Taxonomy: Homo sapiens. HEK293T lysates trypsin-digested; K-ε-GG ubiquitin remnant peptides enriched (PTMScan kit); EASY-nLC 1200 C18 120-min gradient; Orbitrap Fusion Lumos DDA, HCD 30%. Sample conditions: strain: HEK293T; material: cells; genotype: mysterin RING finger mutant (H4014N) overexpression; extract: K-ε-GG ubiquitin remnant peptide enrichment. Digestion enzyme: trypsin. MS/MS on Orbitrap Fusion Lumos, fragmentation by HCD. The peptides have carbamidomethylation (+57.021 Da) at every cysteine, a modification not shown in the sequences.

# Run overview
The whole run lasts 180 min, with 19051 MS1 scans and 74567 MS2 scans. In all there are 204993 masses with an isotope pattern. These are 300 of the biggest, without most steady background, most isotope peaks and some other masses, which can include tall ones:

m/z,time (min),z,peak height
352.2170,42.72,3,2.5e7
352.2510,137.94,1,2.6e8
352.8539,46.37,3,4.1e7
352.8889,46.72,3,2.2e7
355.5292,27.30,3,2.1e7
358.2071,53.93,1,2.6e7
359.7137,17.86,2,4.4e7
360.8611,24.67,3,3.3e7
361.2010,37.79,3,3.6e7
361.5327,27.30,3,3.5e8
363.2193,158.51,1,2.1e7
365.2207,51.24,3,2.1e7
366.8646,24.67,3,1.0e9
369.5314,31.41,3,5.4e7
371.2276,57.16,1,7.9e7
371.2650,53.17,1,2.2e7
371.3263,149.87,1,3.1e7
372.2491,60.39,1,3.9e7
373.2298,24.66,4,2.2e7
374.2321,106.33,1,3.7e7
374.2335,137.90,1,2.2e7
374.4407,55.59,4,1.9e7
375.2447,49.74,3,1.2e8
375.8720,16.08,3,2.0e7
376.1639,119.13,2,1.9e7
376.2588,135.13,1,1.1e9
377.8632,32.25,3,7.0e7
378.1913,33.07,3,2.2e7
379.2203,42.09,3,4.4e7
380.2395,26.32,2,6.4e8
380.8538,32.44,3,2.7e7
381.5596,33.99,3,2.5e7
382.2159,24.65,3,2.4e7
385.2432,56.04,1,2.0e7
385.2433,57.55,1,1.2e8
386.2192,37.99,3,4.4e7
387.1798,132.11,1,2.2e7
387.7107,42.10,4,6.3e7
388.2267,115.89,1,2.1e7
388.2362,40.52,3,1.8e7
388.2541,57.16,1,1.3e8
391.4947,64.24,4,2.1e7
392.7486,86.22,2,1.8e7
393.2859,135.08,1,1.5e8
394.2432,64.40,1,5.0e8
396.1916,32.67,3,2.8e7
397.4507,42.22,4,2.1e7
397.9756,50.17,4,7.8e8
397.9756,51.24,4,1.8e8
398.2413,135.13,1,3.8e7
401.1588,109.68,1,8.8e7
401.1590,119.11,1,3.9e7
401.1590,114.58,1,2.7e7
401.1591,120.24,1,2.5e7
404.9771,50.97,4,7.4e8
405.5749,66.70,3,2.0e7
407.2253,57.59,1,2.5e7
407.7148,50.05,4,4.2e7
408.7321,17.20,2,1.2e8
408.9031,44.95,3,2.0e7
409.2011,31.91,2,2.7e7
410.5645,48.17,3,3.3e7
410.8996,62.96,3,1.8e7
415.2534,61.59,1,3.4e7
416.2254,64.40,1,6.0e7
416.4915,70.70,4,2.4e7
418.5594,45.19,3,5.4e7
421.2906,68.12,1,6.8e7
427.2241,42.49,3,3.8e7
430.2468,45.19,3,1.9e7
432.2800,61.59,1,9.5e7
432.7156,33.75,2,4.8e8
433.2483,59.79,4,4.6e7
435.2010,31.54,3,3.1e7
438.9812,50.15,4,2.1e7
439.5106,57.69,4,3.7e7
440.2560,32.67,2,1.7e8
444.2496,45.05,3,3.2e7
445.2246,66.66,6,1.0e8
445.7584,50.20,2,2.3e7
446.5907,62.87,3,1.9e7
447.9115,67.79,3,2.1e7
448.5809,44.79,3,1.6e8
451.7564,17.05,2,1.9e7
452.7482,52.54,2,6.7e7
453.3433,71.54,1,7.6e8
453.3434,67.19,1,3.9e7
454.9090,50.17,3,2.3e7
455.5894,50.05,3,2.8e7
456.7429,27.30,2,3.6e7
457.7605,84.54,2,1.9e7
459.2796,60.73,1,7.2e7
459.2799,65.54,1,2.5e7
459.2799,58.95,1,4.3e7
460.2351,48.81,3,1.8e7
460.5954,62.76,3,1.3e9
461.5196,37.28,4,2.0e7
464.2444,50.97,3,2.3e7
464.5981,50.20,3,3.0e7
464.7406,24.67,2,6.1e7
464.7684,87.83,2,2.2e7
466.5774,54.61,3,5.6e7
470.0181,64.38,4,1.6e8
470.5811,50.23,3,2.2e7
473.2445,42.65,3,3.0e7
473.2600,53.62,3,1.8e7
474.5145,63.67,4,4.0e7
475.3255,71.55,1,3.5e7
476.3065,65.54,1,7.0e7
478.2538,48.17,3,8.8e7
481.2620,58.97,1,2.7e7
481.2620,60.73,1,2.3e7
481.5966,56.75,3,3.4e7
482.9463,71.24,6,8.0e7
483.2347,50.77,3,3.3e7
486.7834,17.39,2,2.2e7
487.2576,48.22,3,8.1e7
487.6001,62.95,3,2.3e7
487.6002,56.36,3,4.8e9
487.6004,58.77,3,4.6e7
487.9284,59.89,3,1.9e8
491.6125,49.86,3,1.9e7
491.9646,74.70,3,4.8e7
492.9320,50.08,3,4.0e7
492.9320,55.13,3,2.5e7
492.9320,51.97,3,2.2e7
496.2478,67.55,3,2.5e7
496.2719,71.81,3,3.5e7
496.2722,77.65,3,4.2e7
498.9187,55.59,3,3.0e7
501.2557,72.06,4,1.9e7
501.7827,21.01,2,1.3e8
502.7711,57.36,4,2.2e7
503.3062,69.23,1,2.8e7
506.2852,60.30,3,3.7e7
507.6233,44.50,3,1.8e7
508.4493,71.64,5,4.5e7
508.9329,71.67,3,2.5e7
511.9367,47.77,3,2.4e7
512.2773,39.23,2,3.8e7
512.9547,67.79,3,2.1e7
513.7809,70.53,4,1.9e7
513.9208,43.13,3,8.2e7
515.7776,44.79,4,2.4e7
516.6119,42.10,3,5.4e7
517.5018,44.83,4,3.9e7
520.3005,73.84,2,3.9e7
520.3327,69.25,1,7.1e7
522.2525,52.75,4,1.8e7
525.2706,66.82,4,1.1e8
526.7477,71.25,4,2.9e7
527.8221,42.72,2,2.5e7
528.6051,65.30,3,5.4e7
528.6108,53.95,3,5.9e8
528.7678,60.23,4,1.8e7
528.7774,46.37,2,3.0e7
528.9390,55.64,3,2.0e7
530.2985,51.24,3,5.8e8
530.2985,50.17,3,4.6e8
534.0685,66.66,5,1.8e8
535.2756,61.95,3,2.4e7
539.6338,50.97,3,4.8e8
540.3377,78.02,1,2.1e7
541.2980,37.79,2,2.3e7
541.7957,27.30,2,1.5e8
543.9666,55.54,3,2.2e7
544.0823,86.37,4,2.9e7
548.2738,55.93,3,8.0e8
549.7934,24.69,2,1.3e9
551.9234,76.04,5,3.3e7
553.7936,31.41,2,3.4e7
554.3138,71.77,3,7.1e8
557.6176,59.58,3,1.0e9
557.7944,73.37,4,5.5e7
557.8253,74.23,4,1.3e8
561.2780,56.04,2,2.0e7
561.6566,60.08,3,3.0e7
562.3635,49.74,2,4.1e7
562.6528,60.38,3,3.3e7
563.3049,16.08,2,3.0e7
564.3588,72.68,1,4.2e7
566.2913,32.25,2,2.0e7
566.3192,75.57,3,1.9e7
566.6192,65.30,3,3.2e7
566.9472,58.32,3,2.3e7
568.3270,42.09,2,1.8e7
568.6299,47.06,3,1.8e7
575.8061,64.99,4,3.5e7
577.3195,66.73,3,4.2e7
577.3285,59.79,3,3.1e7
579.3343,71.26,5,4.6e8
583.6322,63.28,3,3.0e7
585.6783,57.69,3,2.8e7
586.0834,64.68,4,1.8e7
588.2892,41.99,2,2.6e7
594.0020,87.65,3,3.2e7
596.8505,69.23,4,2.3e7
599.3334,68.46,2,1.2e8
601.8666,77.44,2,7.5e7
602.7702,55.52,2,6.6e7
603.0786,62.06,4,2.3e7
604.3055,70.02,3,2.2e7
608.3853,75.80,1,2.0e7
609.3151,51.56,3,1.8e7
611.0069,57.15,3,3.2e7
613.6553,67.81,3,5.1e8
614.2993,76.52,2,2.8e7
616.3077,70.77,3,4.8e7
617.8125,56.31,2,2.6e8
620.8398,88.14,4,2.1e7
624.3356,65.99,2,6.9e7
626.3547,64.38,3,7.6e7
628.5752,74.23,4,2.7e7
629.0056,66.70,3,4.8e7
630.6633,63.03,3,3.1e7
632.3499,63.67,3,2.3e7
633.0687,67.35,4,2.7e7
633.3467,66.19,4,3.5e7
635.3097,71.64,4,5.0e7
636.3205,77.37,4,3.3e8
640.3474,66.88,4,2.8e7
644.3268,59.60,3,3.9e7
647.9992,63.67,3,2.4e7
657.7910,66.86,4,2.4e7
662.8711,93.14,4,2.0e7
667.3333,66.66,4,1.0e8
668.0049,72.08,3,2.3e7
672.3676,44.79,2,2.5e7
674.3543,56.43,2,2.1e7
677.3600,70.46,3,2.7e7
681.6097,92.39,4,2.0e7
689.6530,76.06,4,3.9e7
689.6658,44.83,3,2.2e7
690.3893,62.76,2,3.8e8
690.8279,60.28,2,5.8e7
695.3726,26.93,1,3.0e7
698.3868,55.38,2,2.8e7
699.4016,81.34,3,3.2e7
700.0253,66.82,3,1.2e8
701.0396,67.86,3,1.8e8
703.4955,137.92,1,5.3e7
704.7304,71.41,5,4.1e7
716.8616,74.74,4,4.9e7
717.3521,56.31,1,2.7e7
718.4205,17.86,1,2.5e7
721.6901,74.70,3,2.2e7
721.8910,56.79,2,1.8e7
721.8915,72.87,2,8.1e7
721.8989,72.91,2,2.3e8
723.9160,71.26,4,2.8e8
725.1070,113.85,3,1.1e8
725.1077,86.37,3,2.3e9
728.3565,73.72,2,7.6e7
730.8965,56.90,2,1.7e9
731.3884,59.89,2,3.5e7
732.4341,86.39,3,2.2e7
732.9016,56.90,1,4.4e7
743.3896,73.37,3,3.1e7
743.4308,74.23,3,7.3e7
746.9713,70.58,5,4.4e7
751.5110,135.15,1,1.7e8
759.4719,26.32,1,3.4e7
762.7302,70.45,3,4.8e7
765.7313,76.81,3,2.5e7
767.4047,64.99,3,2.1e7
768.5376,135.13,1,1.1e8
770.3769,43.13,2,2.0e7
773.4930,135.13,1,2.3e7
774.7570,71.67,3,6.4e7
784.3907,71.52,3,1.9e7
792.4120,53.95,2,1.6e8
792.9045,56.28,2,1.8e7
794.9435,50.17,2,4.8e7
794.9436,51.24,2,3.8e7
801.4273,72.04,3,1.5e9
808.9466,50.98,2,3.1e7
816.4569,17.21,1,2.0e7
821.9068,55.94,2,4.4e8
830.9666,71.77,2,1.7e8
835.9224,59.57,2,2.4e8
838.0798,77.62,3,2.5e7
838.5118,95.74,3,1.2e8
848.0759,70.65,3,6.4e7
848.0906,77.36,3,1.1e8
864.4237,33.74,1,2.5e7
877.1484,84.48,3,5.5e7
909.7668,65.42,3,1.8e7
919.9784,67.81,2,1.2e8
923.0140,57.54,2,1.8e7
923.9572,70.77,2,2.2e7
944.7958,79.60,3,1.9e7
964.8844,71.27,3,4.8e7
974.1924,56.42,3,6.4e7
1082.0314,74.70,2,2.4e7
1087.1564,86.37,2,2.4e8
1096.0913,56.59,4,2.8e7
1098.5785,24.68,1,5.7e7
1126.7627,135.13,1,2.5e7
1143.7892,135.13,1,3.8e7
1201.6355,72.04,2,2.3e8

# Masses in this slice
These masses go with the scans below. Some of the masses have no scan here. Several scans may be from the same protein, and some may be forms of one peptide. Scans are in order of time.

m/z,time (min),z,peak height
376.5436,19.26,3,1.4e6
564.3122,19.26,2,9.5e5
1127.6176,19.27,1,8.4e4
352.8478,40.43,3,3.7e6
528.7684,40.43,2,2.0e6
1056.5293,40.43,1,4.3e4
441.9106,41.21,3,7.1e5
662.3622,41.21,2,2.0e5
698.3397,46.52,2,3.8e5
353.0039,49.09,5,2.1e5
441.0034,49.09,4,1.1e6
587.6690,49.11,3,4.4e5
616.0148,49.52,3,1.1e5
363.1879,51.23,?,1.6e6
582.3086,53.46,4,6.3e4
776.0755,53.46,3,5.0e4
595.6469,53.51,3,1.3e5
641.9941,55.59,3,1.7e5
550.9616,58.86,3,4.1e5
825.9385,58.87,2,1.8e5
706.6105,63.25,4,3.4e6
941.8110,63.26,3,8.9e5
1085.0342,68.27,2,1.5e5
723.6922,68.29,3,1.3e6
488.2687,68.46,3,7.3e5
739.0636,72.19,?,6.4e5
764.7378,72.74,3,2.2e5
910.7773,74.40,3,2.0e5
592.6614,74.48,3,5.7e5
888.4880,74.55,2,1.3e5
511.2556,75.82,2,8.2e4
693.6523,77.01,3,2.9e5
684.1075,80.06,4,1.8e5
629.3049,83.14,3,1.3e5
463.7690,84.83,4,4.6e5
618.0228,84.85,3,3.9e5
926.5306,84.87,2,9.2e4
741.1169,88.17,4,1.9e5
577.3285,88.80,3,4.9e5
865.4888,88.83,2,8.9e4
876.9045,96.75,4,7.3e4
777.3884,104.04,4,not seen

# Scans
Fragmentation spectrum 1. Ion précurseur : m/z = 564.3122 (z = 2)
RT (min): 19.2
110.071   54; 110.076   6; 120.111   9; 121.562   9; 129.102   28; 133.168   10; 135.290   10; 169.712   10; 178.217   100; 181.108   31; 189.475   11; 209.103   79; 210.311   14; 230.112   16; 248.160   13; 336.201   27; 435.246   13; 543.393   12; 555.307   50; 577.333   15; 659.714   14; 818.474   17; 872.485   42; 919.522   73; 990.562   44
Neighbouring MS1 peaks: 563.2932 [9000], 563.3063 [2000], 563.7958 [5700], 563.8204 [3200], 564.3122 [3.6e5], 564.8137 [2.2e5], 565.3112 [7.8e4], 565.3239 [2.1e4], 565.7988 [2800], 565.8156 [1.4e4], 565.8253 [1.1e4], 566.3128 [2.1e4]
Labelled peaks:
  209.10 b2
  919.52 y7
  110.07 imm H
  555.31 precursor-H2O 2+
  990.56 y8
  181.11 a2
  129.10 y1-H2O
  818.47 y6
  577.33 y4
  248.16 y2
Sequence: HATLQK(+114.04)STK (near certain, 98%)
From: Transcription intermediary factor 1-beta (TRIM28, Q13263)

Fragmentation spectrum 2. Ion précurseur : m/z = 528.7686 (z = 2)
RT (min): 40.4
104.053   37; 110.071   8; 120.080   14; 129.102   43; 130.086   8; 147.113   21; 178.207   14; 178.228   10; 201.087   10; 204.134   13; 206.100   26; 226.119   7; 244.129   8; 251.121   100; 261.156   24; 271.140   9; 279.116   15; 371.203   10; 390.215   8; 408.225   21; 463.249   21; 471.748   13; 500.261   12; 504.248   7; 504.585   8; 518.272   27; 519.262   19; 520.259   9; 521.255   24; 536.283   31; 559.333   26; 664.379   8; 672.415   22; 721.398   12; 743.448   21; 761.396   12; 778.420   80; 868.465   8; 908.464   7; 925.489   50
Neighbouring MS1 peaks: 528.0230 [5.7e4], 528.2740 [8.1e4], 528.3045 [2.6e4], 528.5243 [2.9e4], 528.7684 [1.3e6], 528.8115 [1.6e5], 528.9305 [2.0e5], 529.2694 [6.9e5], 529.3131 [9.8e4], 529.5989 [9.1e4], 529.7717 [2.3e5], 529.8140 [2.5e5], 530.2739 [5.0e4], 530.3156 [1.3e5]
Labelled peaks:
  251.12 a2
  778.42 y5
  925.49 y6
  129.10 y1-H2O
  104.05 imm M
  536.28 y4
  518.27 y4-H2O
  521.26 b3
  261.16 y2
  463.25 y6 2+
  147.11 y1
  408.23 y3
  519.26 y4-NH3
  279.12 b2
  120.08 imm F
  761.40 y5-NH3
  371.20 int. K(+114.04)Q
  520.26 precursor-NH3 2+
  244.13 y2-NH3
  130.09 y1-NH3
  390.22 y3-H2O
  908.46 y6-NH3
Sequence: MFK(+114.04)QFNK (near certain, 99%)
From: Transcription intermediary factor 1-beta (TRIM28, Q13263)

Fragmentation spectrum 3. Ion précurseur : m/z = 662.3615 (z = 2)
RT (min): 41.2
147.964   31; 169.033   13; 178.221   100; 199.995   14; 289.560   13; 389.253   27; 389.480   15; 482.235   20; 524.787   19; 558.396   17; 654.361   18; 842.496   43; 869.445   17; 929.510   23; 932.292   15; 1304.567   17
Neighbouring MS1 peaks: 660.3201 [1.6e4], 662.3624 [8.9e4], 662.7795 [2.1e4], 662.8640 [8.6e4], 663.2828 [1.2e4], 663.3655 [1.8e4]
Labelled peaks:
  842.50 y6
  389.25 y2
  929.51 y7
  482.24 b5
  524.79 y8-H2O 2+
Sequence: GLSHSPWAVK(+114.04)K (likely, 75%); alternatively GLSHSPWAVKK(+114.04) (long shot, 15%)
The fragments leave the site open.
From: Lymphokine-activated killer T-cell-originated protein kinase (PBK, Q96KB5)

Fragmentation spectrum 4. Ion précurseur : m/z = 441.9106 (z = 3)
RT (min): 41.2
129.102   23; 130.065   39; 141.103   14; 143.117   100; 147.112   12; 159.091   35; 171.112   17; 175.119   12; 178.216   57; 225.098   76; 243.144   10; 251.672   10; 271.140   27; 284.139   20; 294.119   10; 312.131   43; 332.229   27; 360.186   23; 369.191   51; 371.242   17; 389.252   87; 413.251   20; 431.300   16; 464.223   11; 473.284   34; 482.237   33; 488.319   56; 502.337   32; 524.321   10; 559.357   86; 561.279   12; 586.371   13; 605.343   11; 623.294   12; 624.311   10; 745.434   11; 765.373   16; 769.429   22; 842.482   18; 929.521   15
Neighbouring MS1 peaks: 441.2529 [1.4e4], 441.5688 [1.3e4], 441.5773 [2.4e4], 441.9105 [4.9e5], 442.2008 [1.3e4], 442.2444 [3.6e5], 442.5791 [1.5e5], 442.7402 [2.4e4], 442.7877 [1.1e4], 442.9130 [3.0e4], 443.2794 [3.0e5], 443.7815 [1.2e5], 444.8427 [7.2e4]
Labelled peaks:
  143.12 a2
  389.25 y2
  559.36 y4
  225.10 int. SH
  488.32 y3
  312.13 int. SHS
  159.09 imm W
  482.24 b5
  129.10 y1-H2O
  413.25 int. AVK(+114.04)
  284.14 int. PW
  842.48 y6
  171.11 b2
  371.24 y2-H2O
  765.37 b7
  929.52 y7
  147.11 y1
  561.28 b6-H2O
  745.43 y5
  464.22 b5-H2O
  294.12 int. SHS-H2O
Sequence: GLSHSPWAVK(+114.04)K (near certain, 99%)
From: Lymphokine-activated killer T-cell-originated protein kinase (PBK, Q96KB5)

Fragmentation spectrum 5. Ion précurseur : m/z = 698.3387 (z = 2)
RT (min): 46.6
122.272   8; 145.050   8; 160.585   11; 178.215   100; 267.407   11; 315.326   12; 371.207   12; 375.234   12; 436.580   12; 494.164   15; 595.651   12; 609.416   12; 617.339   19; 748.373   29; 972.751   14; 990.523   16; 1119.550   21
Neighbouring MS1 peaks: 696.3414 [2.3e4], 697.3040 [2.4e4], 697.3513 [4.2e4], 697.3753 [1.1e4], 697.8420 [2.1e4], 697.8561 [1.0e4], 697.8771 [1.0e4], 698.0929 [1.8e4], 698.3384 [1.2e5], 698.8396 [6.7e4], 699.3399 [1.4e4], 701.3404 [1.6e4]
Labelled peaks:
  748.37 y6
  1119.55 y8
  617.34 y5
  990.52 y7
  375.23 y3
Sequence: EFEK(+114.04)MNQSLR (near certain, 99%)
From: DNA mismatch repair protein Msh6 (MSH6, P52701)

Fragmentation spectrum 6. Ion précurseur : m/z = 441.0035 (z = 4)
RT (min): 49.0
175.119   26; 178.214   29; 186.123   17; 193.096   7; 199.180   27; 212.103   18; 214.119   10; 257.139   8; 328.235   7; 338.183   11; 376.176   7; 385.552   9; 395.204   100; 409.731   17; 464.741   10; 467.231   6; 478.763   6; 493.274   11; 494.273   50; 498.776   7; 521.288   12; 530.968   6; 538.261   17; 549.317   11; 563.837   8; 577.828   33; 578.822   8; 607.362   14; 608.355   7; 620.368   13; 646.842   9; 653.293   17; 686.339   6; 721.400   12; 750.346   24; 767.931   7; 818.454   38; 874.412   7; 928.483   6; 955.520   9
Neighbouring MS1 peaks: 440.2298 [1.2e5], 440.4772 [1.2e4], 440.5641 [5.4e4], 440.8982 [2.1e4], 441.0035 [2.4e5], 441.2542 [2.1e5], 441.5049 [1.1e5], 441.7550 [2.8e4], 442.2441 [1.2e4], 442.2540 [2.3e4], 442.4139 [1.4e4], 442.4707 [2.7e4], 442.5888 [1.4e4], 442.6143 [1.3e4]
Labelled peaks:
  395.20 y3
  494.27 y4
  818.45 y7
  577.83 b9 2+
  199.18 a2
  175.12 y1
  212.10 int. PN
  409.73 y7 2+
  607.36 y5
  721.40 y6
  338.18 y2
  955.52 y8
  646.84 y11 2+
  385.55 b9 3+
  767.93 y12 2+
Sequence: ILK(+114.04)SLHHPNIVGYR (near certain, 99%)
From: Lymphokine-activated killer T-cell-originated protein kinase (PBK, Q96KB5)

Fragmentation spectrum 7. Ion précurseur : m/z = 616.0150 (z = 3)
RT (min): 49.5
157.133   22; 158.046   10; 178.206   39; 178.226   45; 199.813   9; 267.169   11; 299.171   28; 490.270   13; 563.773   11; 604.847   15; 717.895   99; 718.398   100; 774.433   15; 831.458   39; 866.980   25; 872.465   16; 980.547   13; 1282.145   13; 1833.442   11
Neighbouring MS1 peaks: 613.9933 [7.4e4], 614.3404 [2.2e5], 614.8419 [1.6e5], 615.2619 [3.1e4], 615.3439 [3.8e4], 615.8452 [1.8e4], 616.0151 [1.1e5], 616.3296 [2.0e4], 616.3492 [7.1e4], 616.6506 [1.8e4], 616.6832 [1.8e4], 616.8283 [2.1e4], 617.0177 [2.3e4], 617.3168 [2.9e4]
Labelled peaks:
  718.40 y11 2+ 13C
  717.90 y11 2+
  831.46 y13 2+
  299.17 b3
  866.98 y14 2+
  157.13 a2
  774.43 y12 2+
  604.85 y9 2+
Sequence: LANLPEEVIQK(+114.04)GHRK (likely, 65%); alternatively LANLPEEVIQKGHRK(+114.04) (long shot, 20%)
The fragments leave the site open.
From: DNA mismatch repair protein Msh6 (MSH6, P52701)

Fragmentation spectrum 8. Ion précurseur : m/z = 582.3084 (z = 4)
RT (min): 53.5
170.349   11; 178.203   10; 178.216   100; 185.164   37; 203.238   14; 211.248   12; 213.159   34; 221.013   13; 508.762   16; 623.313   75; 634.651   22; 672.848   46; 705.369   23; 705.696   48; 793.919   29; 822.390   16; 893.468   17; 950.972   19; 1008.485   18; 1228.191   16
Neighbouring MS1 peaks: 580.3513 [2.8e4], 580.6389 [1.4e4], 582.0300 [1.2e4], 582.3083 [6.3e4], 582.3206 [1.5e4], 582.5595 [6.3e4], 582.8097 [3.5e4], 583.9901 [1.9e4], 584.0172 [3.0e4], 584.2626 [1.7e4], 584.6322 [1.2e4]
Labelled peaks:
  623.31 y10 2+
  672.85 y11 2+
  185.16 a2
  213.16 b2
  793.92 y12 2+
  705.37 y17 3+
  950.97 y15 2+
  893.47 y14 2+
Sequence: VLVNDAQK(+114.04)VTEGQQERLER (very likely, 90%)
From: Transcription intermediary factor 1-beta (TRIM28, Q13263)

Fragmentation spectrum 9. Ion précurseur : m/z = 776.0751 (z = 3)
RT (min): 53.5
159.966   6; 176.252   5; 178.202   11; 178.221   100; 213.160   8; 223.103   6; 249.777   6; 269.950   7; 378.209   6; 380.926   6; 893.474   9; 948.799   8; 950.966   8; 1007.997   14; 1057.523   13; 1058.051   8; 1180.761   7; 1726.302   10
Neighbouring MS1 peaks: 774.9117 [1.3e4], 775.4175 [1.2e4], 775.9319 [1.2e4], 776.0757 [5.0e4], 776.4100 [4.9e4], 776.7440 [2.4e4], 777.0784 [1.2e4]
The same neutral mass as scan 8, at another charge and at about the same time. The peaks in common include that scan's b2, y14 2+ and y15 2+.
Labelled peaks:
  1008.00 y16 2+
  1057.52 y17 2+
  893.47 y14 2+
  213.16 b2
  950.97 y15 2+
Sequence: VLVNDAQK(+114.04)VTEGQQERLER (toss-up, 60%)
From: Transcription intermediary factor 1-beta (TRIM28, Q13263), if the peptide is right

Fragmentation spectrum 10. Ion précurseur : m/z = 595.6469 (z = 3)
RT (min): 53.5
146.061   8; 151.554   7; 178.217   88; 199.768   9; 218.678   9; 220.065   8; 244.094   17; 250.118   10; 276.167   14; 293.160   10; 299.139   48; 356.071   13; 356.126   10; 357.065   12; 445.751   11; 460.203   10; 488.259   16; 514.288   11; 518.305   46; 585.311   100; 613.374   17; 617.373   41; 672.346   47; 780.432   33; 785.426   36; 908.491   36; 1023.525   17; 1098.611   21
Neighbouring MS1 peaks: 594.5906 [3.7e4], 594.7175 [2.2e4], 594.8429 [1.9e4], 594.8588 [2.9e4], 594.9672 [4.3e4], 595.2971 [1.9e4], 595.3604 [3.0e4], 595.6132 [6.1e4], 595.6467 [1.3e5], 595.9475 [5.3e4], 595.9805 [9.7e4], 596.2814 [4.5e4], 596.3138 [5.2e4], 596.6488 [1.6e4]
Labelled peaks:
  585.31 y5
  672.35 y6
  785.43 y7
  1098.61 y9
  244.09 b3
  488.26 y4
  514.29 y8 2+
  293.16 y5 2+
Sequence: GADSTGVVAK(+114.04)LSPANQR (very likely, 90%)
From: Transcription intermediary factor 1-beta (TRIM28, Q13263)

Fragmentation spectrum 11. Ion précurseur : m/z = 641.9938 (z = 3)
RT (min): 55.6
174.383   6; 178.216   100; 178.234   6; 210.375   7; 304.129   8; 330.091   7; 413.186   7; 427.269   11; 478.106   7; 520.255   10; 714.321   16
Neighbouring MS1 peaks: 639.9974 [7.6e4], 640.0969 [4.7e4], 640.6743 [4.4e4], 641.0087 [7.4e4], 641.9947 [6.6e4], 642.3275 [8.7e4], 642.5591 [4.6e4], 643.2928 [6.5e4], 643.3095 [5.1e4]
Labelled peaks:
  714.32 y6
  427.27 b3
  520.26 y9 2+
  413.19 y7-H2O 2+
Sequence: ALK(+114.04)MIVDPVEPHGEM(+15.99)K (toss-up, 60%)
From: Transcription intermediary factor 1-beta (TRIM28, Q13263), if the peptide is right

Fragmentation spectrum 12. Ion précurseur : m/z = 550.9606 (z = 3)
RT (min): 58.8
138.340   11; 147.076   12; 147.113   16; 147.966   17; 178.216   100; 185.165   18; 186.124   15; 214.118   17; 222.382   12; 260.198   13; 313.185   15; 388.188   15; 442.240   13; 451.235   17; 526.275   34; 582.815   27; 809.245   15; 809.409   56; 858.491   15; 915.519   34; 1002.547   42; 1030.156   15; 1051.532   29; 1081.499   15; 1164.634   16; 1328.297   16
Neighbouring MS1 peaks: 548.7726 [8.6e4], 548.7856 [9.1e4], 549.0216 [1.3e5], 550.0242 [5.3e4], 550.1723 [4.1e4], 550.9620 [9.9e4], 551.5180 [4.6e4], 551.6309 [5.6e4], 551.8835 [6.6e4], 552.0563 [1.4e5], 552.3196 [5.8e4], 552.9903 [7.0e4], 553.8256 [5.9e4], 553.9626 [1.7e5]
Labelled peaks:
  809.41 y7
  526.28 y8 2+
  1051.53 y8
  582.82 y9 2+
  1164.63 y9
  147.11 y1
  313.19 int. NVV
  388.19 b4
  260.20 y2
  147.08 a2
Sequence: SSNVVIK(+114.04)GDFETIK (very likely, 90%)
From: Lymphokine-activated killer T-cell-originated protein kinase (PBK, Q96KB5)

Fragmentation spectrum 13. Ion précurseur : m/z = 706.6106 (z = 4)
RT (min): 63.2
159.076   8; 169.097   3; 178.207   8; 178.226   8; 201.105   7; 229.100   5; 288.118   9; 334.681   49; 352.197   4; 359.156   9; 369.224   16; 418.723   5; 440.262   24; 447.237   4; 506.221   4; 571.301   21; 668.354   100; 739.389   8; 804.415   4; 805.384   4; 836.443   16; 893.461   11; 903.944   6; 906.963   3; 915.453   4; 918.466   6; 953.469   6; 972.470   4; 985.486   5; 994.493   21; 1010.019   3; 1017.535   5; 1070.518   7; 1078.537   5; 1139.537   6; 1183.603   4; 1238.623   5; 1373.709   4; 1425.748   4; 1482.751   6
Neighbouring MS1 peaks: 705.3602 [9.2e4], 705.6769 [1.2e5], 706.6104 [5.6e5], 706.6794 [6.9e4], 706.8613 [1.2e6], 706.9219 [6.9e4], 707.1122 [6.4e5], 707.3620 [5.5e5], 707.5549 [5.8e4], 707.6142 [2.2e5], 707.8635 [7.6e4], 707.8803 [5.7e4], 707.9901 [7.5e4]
Labelled peaks:
  668.35 y6
  334.68 y6 2+
  440.26 y4
  994.49 b19 2+
  571.30 y5
  836.44 y8
  369.22 y3
  893.46 y9
  288.12 b3
  359.16 b4
  739.39 y7
  159.08 b2
  201.11 int. PM-CO
  918.47 b8
  903.94 y18 2+
  953.47 y19 2+
  418.72 y8 2+
  985.49 b19-H2O 2+
  1017.54 b9
  229.10 int. PM
  1078.54 b21 2+
  805.38 b7
  506.22 b5
  1373.71 b12
  447.24 y9 2+
  915.45 b17 2+
  352.20 y3-NH3
  169.10 int. PA
  1010.02 y20 2+
Sequence: SAEAFGK(+114.04)IVAERPGTNSTGPAPMAPPR (near certain, 99%)
From: Transcription intermediary factor 1-beta (TRIM28, Q13263)

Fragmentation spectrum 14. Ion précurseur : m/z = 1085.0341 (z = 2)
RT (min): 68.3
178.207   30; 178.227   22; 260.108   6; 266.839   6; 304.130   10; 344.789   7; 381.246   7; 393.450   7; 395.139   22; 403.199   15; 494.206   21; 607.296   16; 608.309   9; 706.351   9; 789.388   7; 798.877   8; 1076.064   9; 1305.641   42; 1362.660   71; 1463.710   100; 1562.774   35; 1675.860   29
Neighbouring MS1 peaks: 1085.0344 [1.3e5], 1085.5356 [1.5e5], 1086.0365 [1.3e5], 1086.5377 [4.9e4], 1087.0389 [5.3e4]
Labelled peaks:
  1463.71 y13
  1362.66 y12
  1305.64 y11
  1675.86 y15
  395.14 b3
  494.21 b4
  607.30 b5
  706.35 b6
  789.39 b7-H2O
  260.11 int. CV
Sequence: AYCVLVTGPNMGGK(+114.04)STLMR (very likely, 90%)
From: DNA mismatch repair protein Msh6 (MSH6, P52701)

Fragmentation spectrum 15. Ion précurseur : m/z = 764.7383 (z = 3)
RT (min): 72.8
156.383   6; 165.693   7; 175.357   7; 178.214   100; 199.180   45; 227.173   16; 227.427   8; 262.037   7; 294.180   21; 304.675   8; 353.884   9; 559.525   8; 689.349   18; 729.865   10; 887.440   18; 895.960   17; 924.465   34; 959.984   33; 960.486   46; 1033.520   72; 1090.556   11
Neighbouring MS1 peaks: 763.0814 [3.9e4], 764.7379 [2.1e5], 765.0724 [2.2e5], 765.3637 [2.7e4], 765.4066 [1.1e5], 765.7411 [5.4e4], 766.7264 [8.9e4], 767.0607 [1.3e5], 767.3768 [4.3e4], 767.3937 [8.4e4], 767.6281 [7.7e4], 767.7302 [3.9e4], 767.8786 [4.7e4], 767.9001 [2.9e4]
Labelled peaks: -
Sequence: none found

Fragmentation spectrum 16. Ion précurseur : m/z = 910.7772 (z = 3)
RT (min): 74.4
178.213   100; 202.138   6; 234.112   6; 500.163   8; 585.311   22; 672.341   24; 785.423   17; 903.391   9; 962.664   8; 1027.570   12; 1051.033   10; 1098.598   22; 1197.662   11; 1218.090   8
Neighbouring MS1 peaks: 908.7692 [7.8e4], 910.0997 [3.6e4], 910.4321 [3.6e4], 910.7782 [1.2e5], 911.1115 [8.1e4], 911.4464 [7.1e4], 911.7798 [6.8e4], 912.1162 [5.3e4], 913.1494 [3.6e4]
Against scan 10, the neutral mass is about 945.39 Da heavier. Recurring here: scan 10's y5, y6, y7 and y9.
Labelled peaks:
  672.34 y6
  585.31 y5
  1098.60 y9
  785.42 y7
  1027.57 y8
  1197.66 y10
  500.16 b5-H2O
Sequence: EEDGSLSLDGADSTGVVAK(+114.04)LSPANQR (toss-up, 60%)
From: Transcription intermediary factor 1-beta (TRIM28, Q13263), if the peptide is right

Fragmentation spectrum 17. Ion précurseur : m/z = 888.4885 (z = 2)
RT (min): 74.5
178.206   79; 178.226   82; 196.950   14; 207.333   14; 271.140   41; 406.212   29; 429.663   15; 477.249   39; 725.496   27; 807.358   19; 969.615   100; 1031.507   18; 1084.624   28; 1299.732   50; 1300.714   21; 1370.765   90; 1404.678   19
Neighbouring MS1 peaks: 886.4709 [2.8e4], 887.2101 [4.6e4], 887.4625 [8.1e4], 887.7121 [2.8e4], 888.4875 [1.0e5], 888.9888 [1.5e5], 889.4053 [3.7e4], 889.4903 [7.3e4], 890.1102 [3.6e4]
Labelled peaks:
  969.62 y9
  1370.77 y13
  1299.73 y12
  477.25 b3
  406.21 b2
  1084.62 y10
  725.50 y7
  807.36 b6
Sequence: YK(+114.04)ASQDPFPAAIILK (very likely, 90%)
From: Lymphokine-activated killer T-cell-originated protein kinase (PBK, Q96KB5)

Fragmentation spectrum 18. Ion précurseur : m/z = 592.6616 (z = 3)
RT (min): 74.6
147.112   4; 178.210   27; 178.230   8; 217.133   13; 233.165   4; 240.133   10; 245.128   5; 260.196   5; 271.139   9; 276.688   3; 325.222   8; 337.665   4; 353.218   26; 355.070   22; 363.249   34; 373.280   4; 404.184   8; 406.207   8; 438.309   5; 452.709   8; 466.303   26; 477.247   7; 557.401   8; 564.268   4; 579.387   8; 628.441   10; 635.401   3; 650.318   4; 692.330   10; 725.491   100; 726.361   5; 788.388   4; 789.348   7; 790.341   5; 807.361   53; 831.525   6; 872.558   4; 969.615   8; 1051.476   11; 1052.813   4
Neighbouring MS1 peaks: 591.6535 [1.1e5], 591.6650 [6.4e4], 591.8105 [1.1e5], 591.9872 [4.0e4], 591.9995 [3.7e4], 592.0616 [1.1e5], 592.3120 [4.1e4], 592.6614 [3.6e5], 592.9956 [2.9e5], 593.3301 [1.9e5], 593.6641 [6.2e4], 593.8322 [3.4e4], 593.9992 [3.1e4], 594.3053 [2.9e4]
The same neutral mass as scan 17, in a different charge state and at about the same time. Shared peaks include scan 17's b2, b3, b6, y7 and y9.
Labelled peaks:
  725.49 y7
  807.36 b6
  363.25 y7 2+
  466.30 int. PAAII
  353.22 int. PAAI
  217.13 int. PF-CO
  1051.48 b8
  628.44 y6
  240.13 int. PAA
  692.33 b5
  406.21 b2
  557.40 y5
  579.39 int. PAAIIL
  404.18 b6 2+
  452.71 b7 2+
  969.62 y9
  477.25 b3
  789.35 b6-H2O
  790.34 b6-NH3
  260.20 y2
  245.13 int. PF
  872.56 y8
  373.28 y3
  337.67 b5-H2O 2+
  147.11 y1
Sequence: YK(+114.04)ASQDPFPAAIILK (near certain, 99%)
From: Lymphokine-activated killer T-cell-originated protein kinase (PBK, Q96KB5)

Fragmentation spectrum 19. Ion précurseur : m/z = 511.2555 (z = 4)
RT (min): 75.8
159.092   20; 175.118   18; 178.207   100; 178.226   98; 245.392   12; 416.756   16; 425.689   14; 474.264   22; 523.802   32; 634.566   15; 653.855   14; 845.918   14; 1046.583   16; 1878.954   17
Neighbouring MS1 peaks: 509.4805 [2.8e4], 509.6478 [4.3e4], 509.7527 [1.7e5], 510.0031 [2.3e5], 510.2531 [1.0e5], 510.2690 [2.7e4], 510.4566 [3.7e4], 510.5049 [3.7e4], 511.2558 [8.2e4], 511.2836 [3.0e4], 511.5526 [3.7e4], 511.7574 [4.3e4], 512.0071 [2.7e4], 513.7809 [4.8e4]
Labelled peaks:
  523.80 y8 2+
  474.26 y7 2+
  159.09 imm W
  175.12 y1
  416.76 y6 2+
  1046.58 y8
Sequence: SMEDFVTWVDSSK(+114.04)IKR (toss-up, 50%); alternatively SMEDFVTWVDSSKIK(+114.04)R (toss-up, 40%)
The fragments leave the site open.
From: U3 small nucleolar ribonucleoprotein protein IMP3 (IMP3, Q9NV31)

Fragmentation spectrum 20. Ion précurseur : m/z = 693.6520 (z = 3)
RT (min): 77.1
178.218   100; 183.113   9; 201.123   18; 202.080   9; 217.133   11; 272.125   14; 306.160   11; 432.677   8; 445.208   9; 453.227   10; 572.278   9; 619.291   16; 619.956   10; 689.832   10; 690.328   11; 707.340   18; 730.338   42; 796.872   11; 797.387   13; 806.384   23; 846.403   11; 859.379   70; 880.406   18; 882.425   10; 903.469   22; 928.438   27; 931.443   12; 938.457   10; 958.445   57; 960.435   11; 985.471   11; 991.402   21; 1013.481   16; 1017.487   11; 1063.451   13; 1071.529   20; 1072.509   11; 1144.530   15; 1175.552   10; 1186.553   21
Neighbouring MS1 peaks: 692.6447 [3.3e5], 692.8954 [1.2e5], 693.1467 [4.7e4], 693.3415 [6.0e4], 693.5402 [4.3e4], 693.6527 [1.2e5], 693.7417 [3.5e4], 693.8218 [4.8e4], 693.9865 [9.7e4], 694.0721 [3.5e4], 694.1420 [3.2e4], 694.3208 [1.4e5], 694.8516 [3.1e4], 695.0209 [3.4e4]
Labelled peaks:
  859.38 y6
  958.45 y7
  730.34 y5
  1186.55 y9
  991.40 b7-NH3
  1071.53 y8
  306.16 y2
  453.23 y3
  445.21 int. SK(+114.04)D
Sequence: QQCFSK(+114.04)DIVENYFMR (near certain, 99%)
From: Transcription intermediary factor 1-beta (TRIM28, Q13263)

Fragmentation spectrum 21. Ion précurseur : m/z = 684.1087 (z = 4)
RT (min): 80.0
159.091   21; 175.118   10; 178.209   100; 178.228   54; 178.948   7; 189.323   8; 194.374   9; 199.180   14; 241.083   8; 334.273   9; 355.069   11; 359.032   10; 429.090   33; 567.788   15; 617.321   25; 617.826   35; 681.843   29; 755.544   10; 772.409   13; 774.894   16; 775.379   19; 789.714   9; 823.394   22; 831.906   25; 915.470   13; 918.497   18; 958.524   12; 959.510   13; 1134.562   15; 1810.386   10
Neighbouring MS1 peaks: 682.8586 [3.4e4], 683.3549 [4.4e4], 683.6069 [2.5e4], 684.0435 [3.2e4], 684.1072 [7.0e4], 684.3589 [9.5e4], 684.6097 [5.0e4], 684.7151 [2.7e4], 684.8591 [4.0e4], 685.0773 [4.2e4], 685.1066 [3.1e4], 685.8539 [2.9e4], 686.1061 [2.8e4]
Labelled peaks:
  617.83 y10 2+ 13C
  681.84 y11 2+
  831.91 y13 2+
  617.32 y10 2+
  823.39 y13-NH3 2+
  159.09 imm W
  918.50 y7
  774.89 y12 2+
  1134.56 y9
  567.79 y9 2+
  199.18 a2
  958.52 b7
  175.12 y1
Sequence: LLK(+114.04)QVDFLNWEVTDHNLHELR (very likely, 90%)
From: U3 small nucleolar ribonucleoprotein protein IMP3 (IMP3, Q9NV31)

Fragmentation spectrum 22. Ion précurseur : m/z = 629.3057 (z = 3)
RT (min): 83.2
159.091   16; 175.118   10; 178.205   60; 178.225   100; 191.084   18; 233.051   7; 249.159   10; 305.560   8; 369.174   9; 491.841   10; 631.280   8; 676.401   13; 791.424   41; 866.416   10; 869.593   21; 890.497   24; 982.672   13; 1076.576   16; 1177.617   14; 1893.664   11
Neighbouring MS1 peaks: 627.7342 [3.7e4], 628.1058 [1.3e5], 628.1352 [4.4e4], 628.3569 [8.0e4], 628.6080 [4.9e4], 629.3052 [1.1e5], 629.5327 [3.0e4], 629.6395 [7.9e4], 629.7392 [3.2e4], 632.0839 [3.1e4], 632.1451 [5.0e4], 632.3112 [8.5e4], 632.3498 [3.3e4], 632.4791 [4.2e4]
Labelled peaks:
  791.42 y6
  890.50 y7
  191.08 a2
  159.09 imm W
  1076.58 y8
  1177.62 y9
  676.40 y5
Sequence: SMEDFVTWVDSSK(+114.04)IK (likely, 80%); alternatively SMEDFVTWVDSSKIK(+114.04) (long shot, 5%)
The fragments leave the site open.
From: U3 small nucleolar ribonucleoprotein protein IMP3 (IMP3, Q9NV31)

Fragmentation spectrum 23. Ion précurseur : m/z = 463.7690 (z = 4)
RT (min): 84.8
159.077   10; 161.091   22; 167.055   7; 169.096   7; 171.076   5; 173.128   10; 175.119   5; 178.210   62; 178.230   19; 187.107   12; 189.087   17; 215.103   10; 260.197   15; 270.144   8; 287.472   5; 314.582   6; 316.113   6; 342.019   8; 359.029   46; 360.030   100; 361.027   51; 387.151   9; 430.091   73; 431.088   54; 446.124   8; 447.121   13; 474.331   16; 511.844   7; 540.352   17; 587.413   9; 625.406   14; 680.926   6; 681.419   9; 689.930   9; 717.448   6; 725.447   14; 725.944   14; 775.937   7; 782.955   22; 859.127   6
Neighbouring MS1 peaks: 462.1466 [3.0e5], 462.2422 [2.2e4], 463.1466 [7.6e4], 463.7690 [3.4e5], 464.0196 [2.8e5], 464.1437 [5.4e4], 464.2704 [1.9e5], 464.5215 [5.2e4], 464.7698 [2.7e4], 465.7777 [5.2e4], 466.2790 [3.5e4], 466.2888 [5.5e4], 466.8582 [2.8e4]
Labelled peaks:
  782.96 y13 2+
  161.09 a2
  540.35 y8 2+
  189.09 b2
  474.33 y4
  260.20 y2
  725.94 y12 2+ 13C
  725.45 y12 2+
  625.41 y10 2+
  689.93 y11 2+
  681.42 y11-NH3 2+
  387.15 int. DAEA
  587.41 y5
  270.14 b3-H2O
  680.93 y11-H2O 2+
  316.11 int. DAE
  171.08 b2-H2O
Sequence: STVDAEAVHK(+114.04)LLTLIK (near certain, 99%)
From: DNA mismatch repair protein Msh6 (MSH6, P52701)

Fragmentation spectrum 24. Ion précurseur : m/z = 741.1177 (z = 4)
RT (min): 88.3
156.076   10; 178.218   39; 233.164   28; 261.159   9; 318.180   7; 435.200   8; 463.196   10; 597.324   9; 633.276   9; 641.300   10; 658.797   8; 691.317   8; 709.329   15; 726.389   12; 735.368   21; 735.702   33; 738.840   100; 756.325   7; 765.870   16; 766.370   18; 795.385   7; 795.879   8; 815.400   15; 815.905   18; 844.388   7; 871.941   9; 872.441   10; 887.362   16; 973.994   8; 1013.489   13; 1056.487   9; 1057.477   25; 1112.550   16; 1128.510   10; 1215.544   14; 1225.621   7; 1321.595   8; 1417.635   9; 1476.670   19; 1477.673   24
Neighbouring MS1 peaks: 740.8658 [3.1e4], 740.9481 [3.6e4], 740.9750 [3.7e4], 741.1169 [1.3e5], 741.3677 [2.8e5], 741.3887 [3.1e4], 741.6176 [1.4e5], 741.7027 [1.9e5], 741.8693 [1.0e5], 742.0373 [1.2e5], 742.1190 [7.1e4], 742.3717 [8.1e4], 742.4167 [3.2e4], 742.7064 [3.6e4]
Labelled peaks:
  738.84 y11 2+
  233.16 a2
  1477.67 y11 13C
  1476.67 y11
  726.39 b7-H2O
  156.08 y1
  261.16 b2
  633.28 y5
  597.32 int. PGDTIL
  795.39 y12 2+
Sequence: IFPGDTILETGEVIPPMK(+114.04)EFPDQHH (toss-up, 60%)
From: NADH dehydrogenase [ubiquinone] 1 beta subcomplex subunit 6 (NDUFB6, O95139), if the peptide is right
Likely co-fragmented peptide: QFGFIVLTTSAGIMDHEEAR, 3+, precursor 741.37. Ions: y5 641.30, y6 756.33, y9 1057.48, y10 1128.51, y11 1215.54, y13 1417.64

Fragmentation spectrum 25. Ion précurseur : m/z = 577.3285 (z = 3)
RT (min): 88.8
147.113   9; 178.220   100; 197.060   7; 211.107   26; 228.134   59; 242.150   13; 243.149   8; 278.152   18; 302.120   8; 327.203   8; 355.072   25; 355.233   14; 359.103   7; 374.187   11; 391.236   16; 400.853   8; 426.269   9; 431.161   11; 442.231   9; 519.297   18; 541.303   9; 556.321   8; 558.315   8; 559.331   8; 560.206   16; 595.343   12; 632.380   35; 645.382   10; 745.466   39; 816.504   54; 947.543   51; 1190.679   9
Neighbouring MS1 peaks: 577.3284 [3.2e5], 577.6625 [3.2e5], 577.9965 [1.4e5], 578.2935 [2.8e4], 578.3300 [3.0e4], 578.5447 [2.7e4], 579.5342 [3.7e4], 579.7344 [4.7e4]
Labelled peaks:
  228.13 b2
  816.50 y7
  947.54 y8
  745.47 y6
  632.38 y5
  211.11 b2-NH3
  278.15 y2
  519.30 y4
  391.24 y3
  355.23 int. ILQ
  242.15 int. LQ
  595.34 y9 2+
  374.19 int. K(+114.04)M
  541.30 b5
  426.27 int. AILQ
  442.23 b4
  147.11 y1
  327.20 b3
Sequence: VQVDVK(+114.04)MAILQIMK (near certain, 99%)
From: Transcription intermediary factor 1-beta (TRIM28, Q13263)

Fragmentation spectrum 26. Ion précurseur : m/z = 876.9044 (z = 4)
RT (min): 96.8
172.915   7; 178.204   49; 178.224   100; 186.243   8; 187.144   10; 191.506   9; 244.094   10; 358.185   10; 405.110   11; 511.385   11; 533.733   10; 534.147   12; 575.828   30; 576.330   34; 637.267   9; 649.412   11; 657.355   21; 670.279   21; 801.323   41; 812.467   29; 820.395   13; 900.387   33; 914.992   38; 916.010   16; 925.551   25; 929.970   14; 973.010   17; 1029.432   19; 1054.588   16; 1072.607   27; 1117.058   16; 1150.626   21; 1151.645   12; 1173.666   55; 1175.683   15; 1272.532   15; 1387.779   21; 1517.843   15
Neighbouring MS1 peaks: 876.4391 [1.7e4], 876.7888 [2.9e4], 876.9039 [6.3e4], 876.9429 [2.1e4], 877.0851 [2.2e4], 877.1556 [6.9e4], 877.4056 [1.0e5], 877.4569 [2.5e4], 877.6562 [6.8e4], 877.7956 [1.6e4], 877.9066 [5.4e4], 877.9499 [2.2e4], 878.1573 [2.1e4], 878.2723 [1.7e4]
Labelled peaks:
  1173.67 y8
  801.32 b7
  914.99 y14 2+
  900.39 b8
  812.47 y5
  1072.61 y7
  925.55 y6
  670.28 b6
  1387.78 y10
  1029.43 b9
  1117.06 y17 2+
  1272.53 b11
  534.15 int. ECED
  405.11 int. CED
  649.41 y4
  244.09 int. EN
Sequence: LGHMACMVENECEDPSQETITFLYK(+114.04)FIK (very likely, 90%)
From: DNA mismatch repair protein Msh6 (MSH6, P52701)

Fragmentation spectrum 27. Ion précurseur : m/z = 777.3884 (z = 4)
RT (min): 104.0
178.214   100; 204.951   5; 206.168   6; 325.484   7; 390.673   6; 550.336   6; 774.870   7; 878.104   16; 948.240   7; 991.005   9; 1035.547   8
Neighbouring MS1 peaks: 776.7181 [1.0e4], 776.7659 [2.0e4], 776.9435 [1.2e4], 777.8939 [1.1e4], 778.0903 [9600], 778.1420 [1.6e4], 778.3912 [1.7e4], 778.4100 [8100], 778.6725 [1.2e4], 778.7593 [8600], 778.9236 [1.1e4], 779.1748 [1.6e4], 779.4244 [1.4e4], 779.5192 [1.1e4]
Labelled peaks:
  1035.55 b19 2+
  390.67 y6 2+
Sequence: SRIFPGDTILETGEVIPPM(+15.99)KEFPDQHH (toss-up, 60%)
From: NADH dehydrogenase [ubiquinone] 1 beta subcomplex subunit 6 (NDUFB6, O95139), if the peptide is right

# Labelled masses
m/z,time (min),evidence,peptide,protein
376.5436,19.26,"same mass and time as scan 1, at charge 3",HATLQK(+114.04)STK,TRIM28
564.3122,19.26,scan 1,HATLQK(+114.04)STK,TRIM28
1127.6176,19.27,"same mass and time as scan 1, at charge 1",HATLQK(+114.04)STK,TRIM28
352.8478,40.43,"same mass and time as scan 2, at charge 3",MFK(+114.04)QFNK,TRIM28
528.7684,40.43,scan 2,MFK(+114.04)QFNK,TRIM28
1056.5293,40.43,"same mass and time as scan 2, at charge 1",MFK(+114.04)QFNK,TRIM28
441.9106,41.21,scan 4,GLSHSPWAVK(+114.04)K,PBK
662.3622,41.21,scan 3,GLSHSPWAVK(+114.04)K (site uncertain),PBK
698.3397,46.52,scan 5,EFEK(+114.04)MNQSLR,MSH6
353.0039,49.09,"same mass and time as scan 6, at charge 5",ILK(+114.04)SLHHPNIVGYR,PBK
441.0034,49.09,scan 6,ILK(+114.04)SLHHPNIVGYR,PBK
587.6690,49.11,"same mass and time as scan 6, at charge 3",ILK(+114.04)SLHHPNIVGYR,PBK
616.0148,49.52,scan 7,LANLPEEVIQK(+114.04)GHRK (site uncertain),MSH6
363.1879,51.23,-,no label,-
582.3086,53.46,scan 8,VLVNDAQK(+114.04)VTEGQQERLER,TRIM28
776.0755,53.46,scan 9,VLVNDAQK(+114.04)VTEGQQERLER (uncertain),"TRIM28, if the peptide is right"
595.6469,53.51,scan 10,GADSTGVVAK(+114.04)LSPANQR,TRIM28
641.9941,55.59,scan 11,ALK(+114.04)MIVDPVEPHGEM(+15.99)K (uncertain),"TRIM28, if the peptide is right"
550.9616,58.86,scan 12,SSNVVIK(+114.04)GDFETIK,PBK
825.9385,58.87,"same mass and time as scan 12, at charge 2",SSNVVIK(+114.04)GDFETIK,PBK
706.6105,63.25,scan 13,SAEAFGK(+114.04)IVAERPGTNSTGPAPMAPPR,TRIM28
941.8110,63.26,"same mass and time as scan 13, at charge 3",SAEAFGK(+114.04)IVAERPGTNSTGPAPMAPPR,TRIM28
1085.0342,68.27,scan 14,AYCVLVTGPNMGGK(+114.04)STLMR,MSH6
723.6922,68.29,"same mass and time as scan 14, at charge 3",AYCVLVTGPNMGGK(+114.04)STLMR,MSH6
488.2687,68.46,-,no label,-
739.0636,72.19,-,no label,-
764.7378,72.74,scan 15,no label,-
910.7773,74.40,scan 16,EEDGSLSLDGADSTGVVAK(+114.04)LSPANQR (uncertain),"TRIM28, if the peptide is right"
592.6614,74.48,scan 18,YK(+114.04)ASQDPFPAAIILK,PBK
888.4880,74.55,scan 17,YK(+114.04)ASQDPFPAAIILK,PBK
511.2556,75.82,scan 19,SMEDFVTWVDSSK(+114.04)IKR (site uncertain),IMP3
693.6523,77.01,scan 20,QQCFSK(+114.04)DIVENYFMR,TRIM28
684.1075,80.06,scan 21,LLK(+114.04)QVDFLNWEVTDHNLHELR,IMP3
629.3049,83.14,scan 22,SMEDFVTWVDSSK(+114.04)IK (site uncertain),IMP3
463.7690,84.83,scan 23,STVDAEAVHK(+114.04)LLTLIK,MSH6
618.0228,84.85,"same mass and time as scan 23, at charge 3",STVDAEAVHK(+114.04)LLTLIK,MSH6
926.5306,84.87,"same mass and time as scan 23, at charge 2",STVDAEAVHK(+114.04)LLTLIK,MSH6
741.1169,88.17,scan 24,IFPGDTILETGEVIPPMK(+114.04)EFPDQHH (uncertain),"NDUFB6, if the peptide is right"
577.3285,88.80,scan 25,VQVDVK(+114.04)MAILQIMK,TRIM28
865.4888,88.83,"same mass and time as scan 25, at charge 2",VQVDVK(+114.04)MAILQIMK,TRIM28
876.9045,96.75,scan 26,LGHMACMVENECEDPSQETITFLYK(+114.04)FIK,MSH6
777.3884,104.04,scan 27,SRIFPGDTILETGEVIPPM(+15.99)KEFPDQHH (uncertain),"NDUFB6, if the peptide is right"

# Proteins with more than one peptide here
- Scans 1, 2, 8, 10, 13, 20 and 25: 7 peptides of Transcription intermediary factor 1-beta (TRIM28, Q13263). These scans cover residues 122-136, 267-275, 291-304, 312-330, 401-427, 686-702 and 768-774 of its 835 residues. Scans 9, 11 and 16 may belong here too.
- Scans 3, 4, 6, 12, 17 and 18: 4 peptides of Lymphokine-activated killer T-cell-originated protein kinase (PBK, Q96KB5). These scans cover residues 55-65, 88-101, 131-145 and 170-183 of its 322 residues.
- Scans 5, 7, 14, 23 and 26: 5 peptides of DNA mismatch repair protein Msh6 (MSH6, P52701). These scans cover residues 1127-1145, 1264-1291, 1305-1319, 1322-1331 and 1343-1358 of its 1360 residues.
- Scans 19, 21 and 22: 3 peptides of U3 small nucleolar ribonucleoprotein protein IMP3 (IMP3, Q9NV31). These scans cover residues 12-32 and 153-168 of its 184 residues.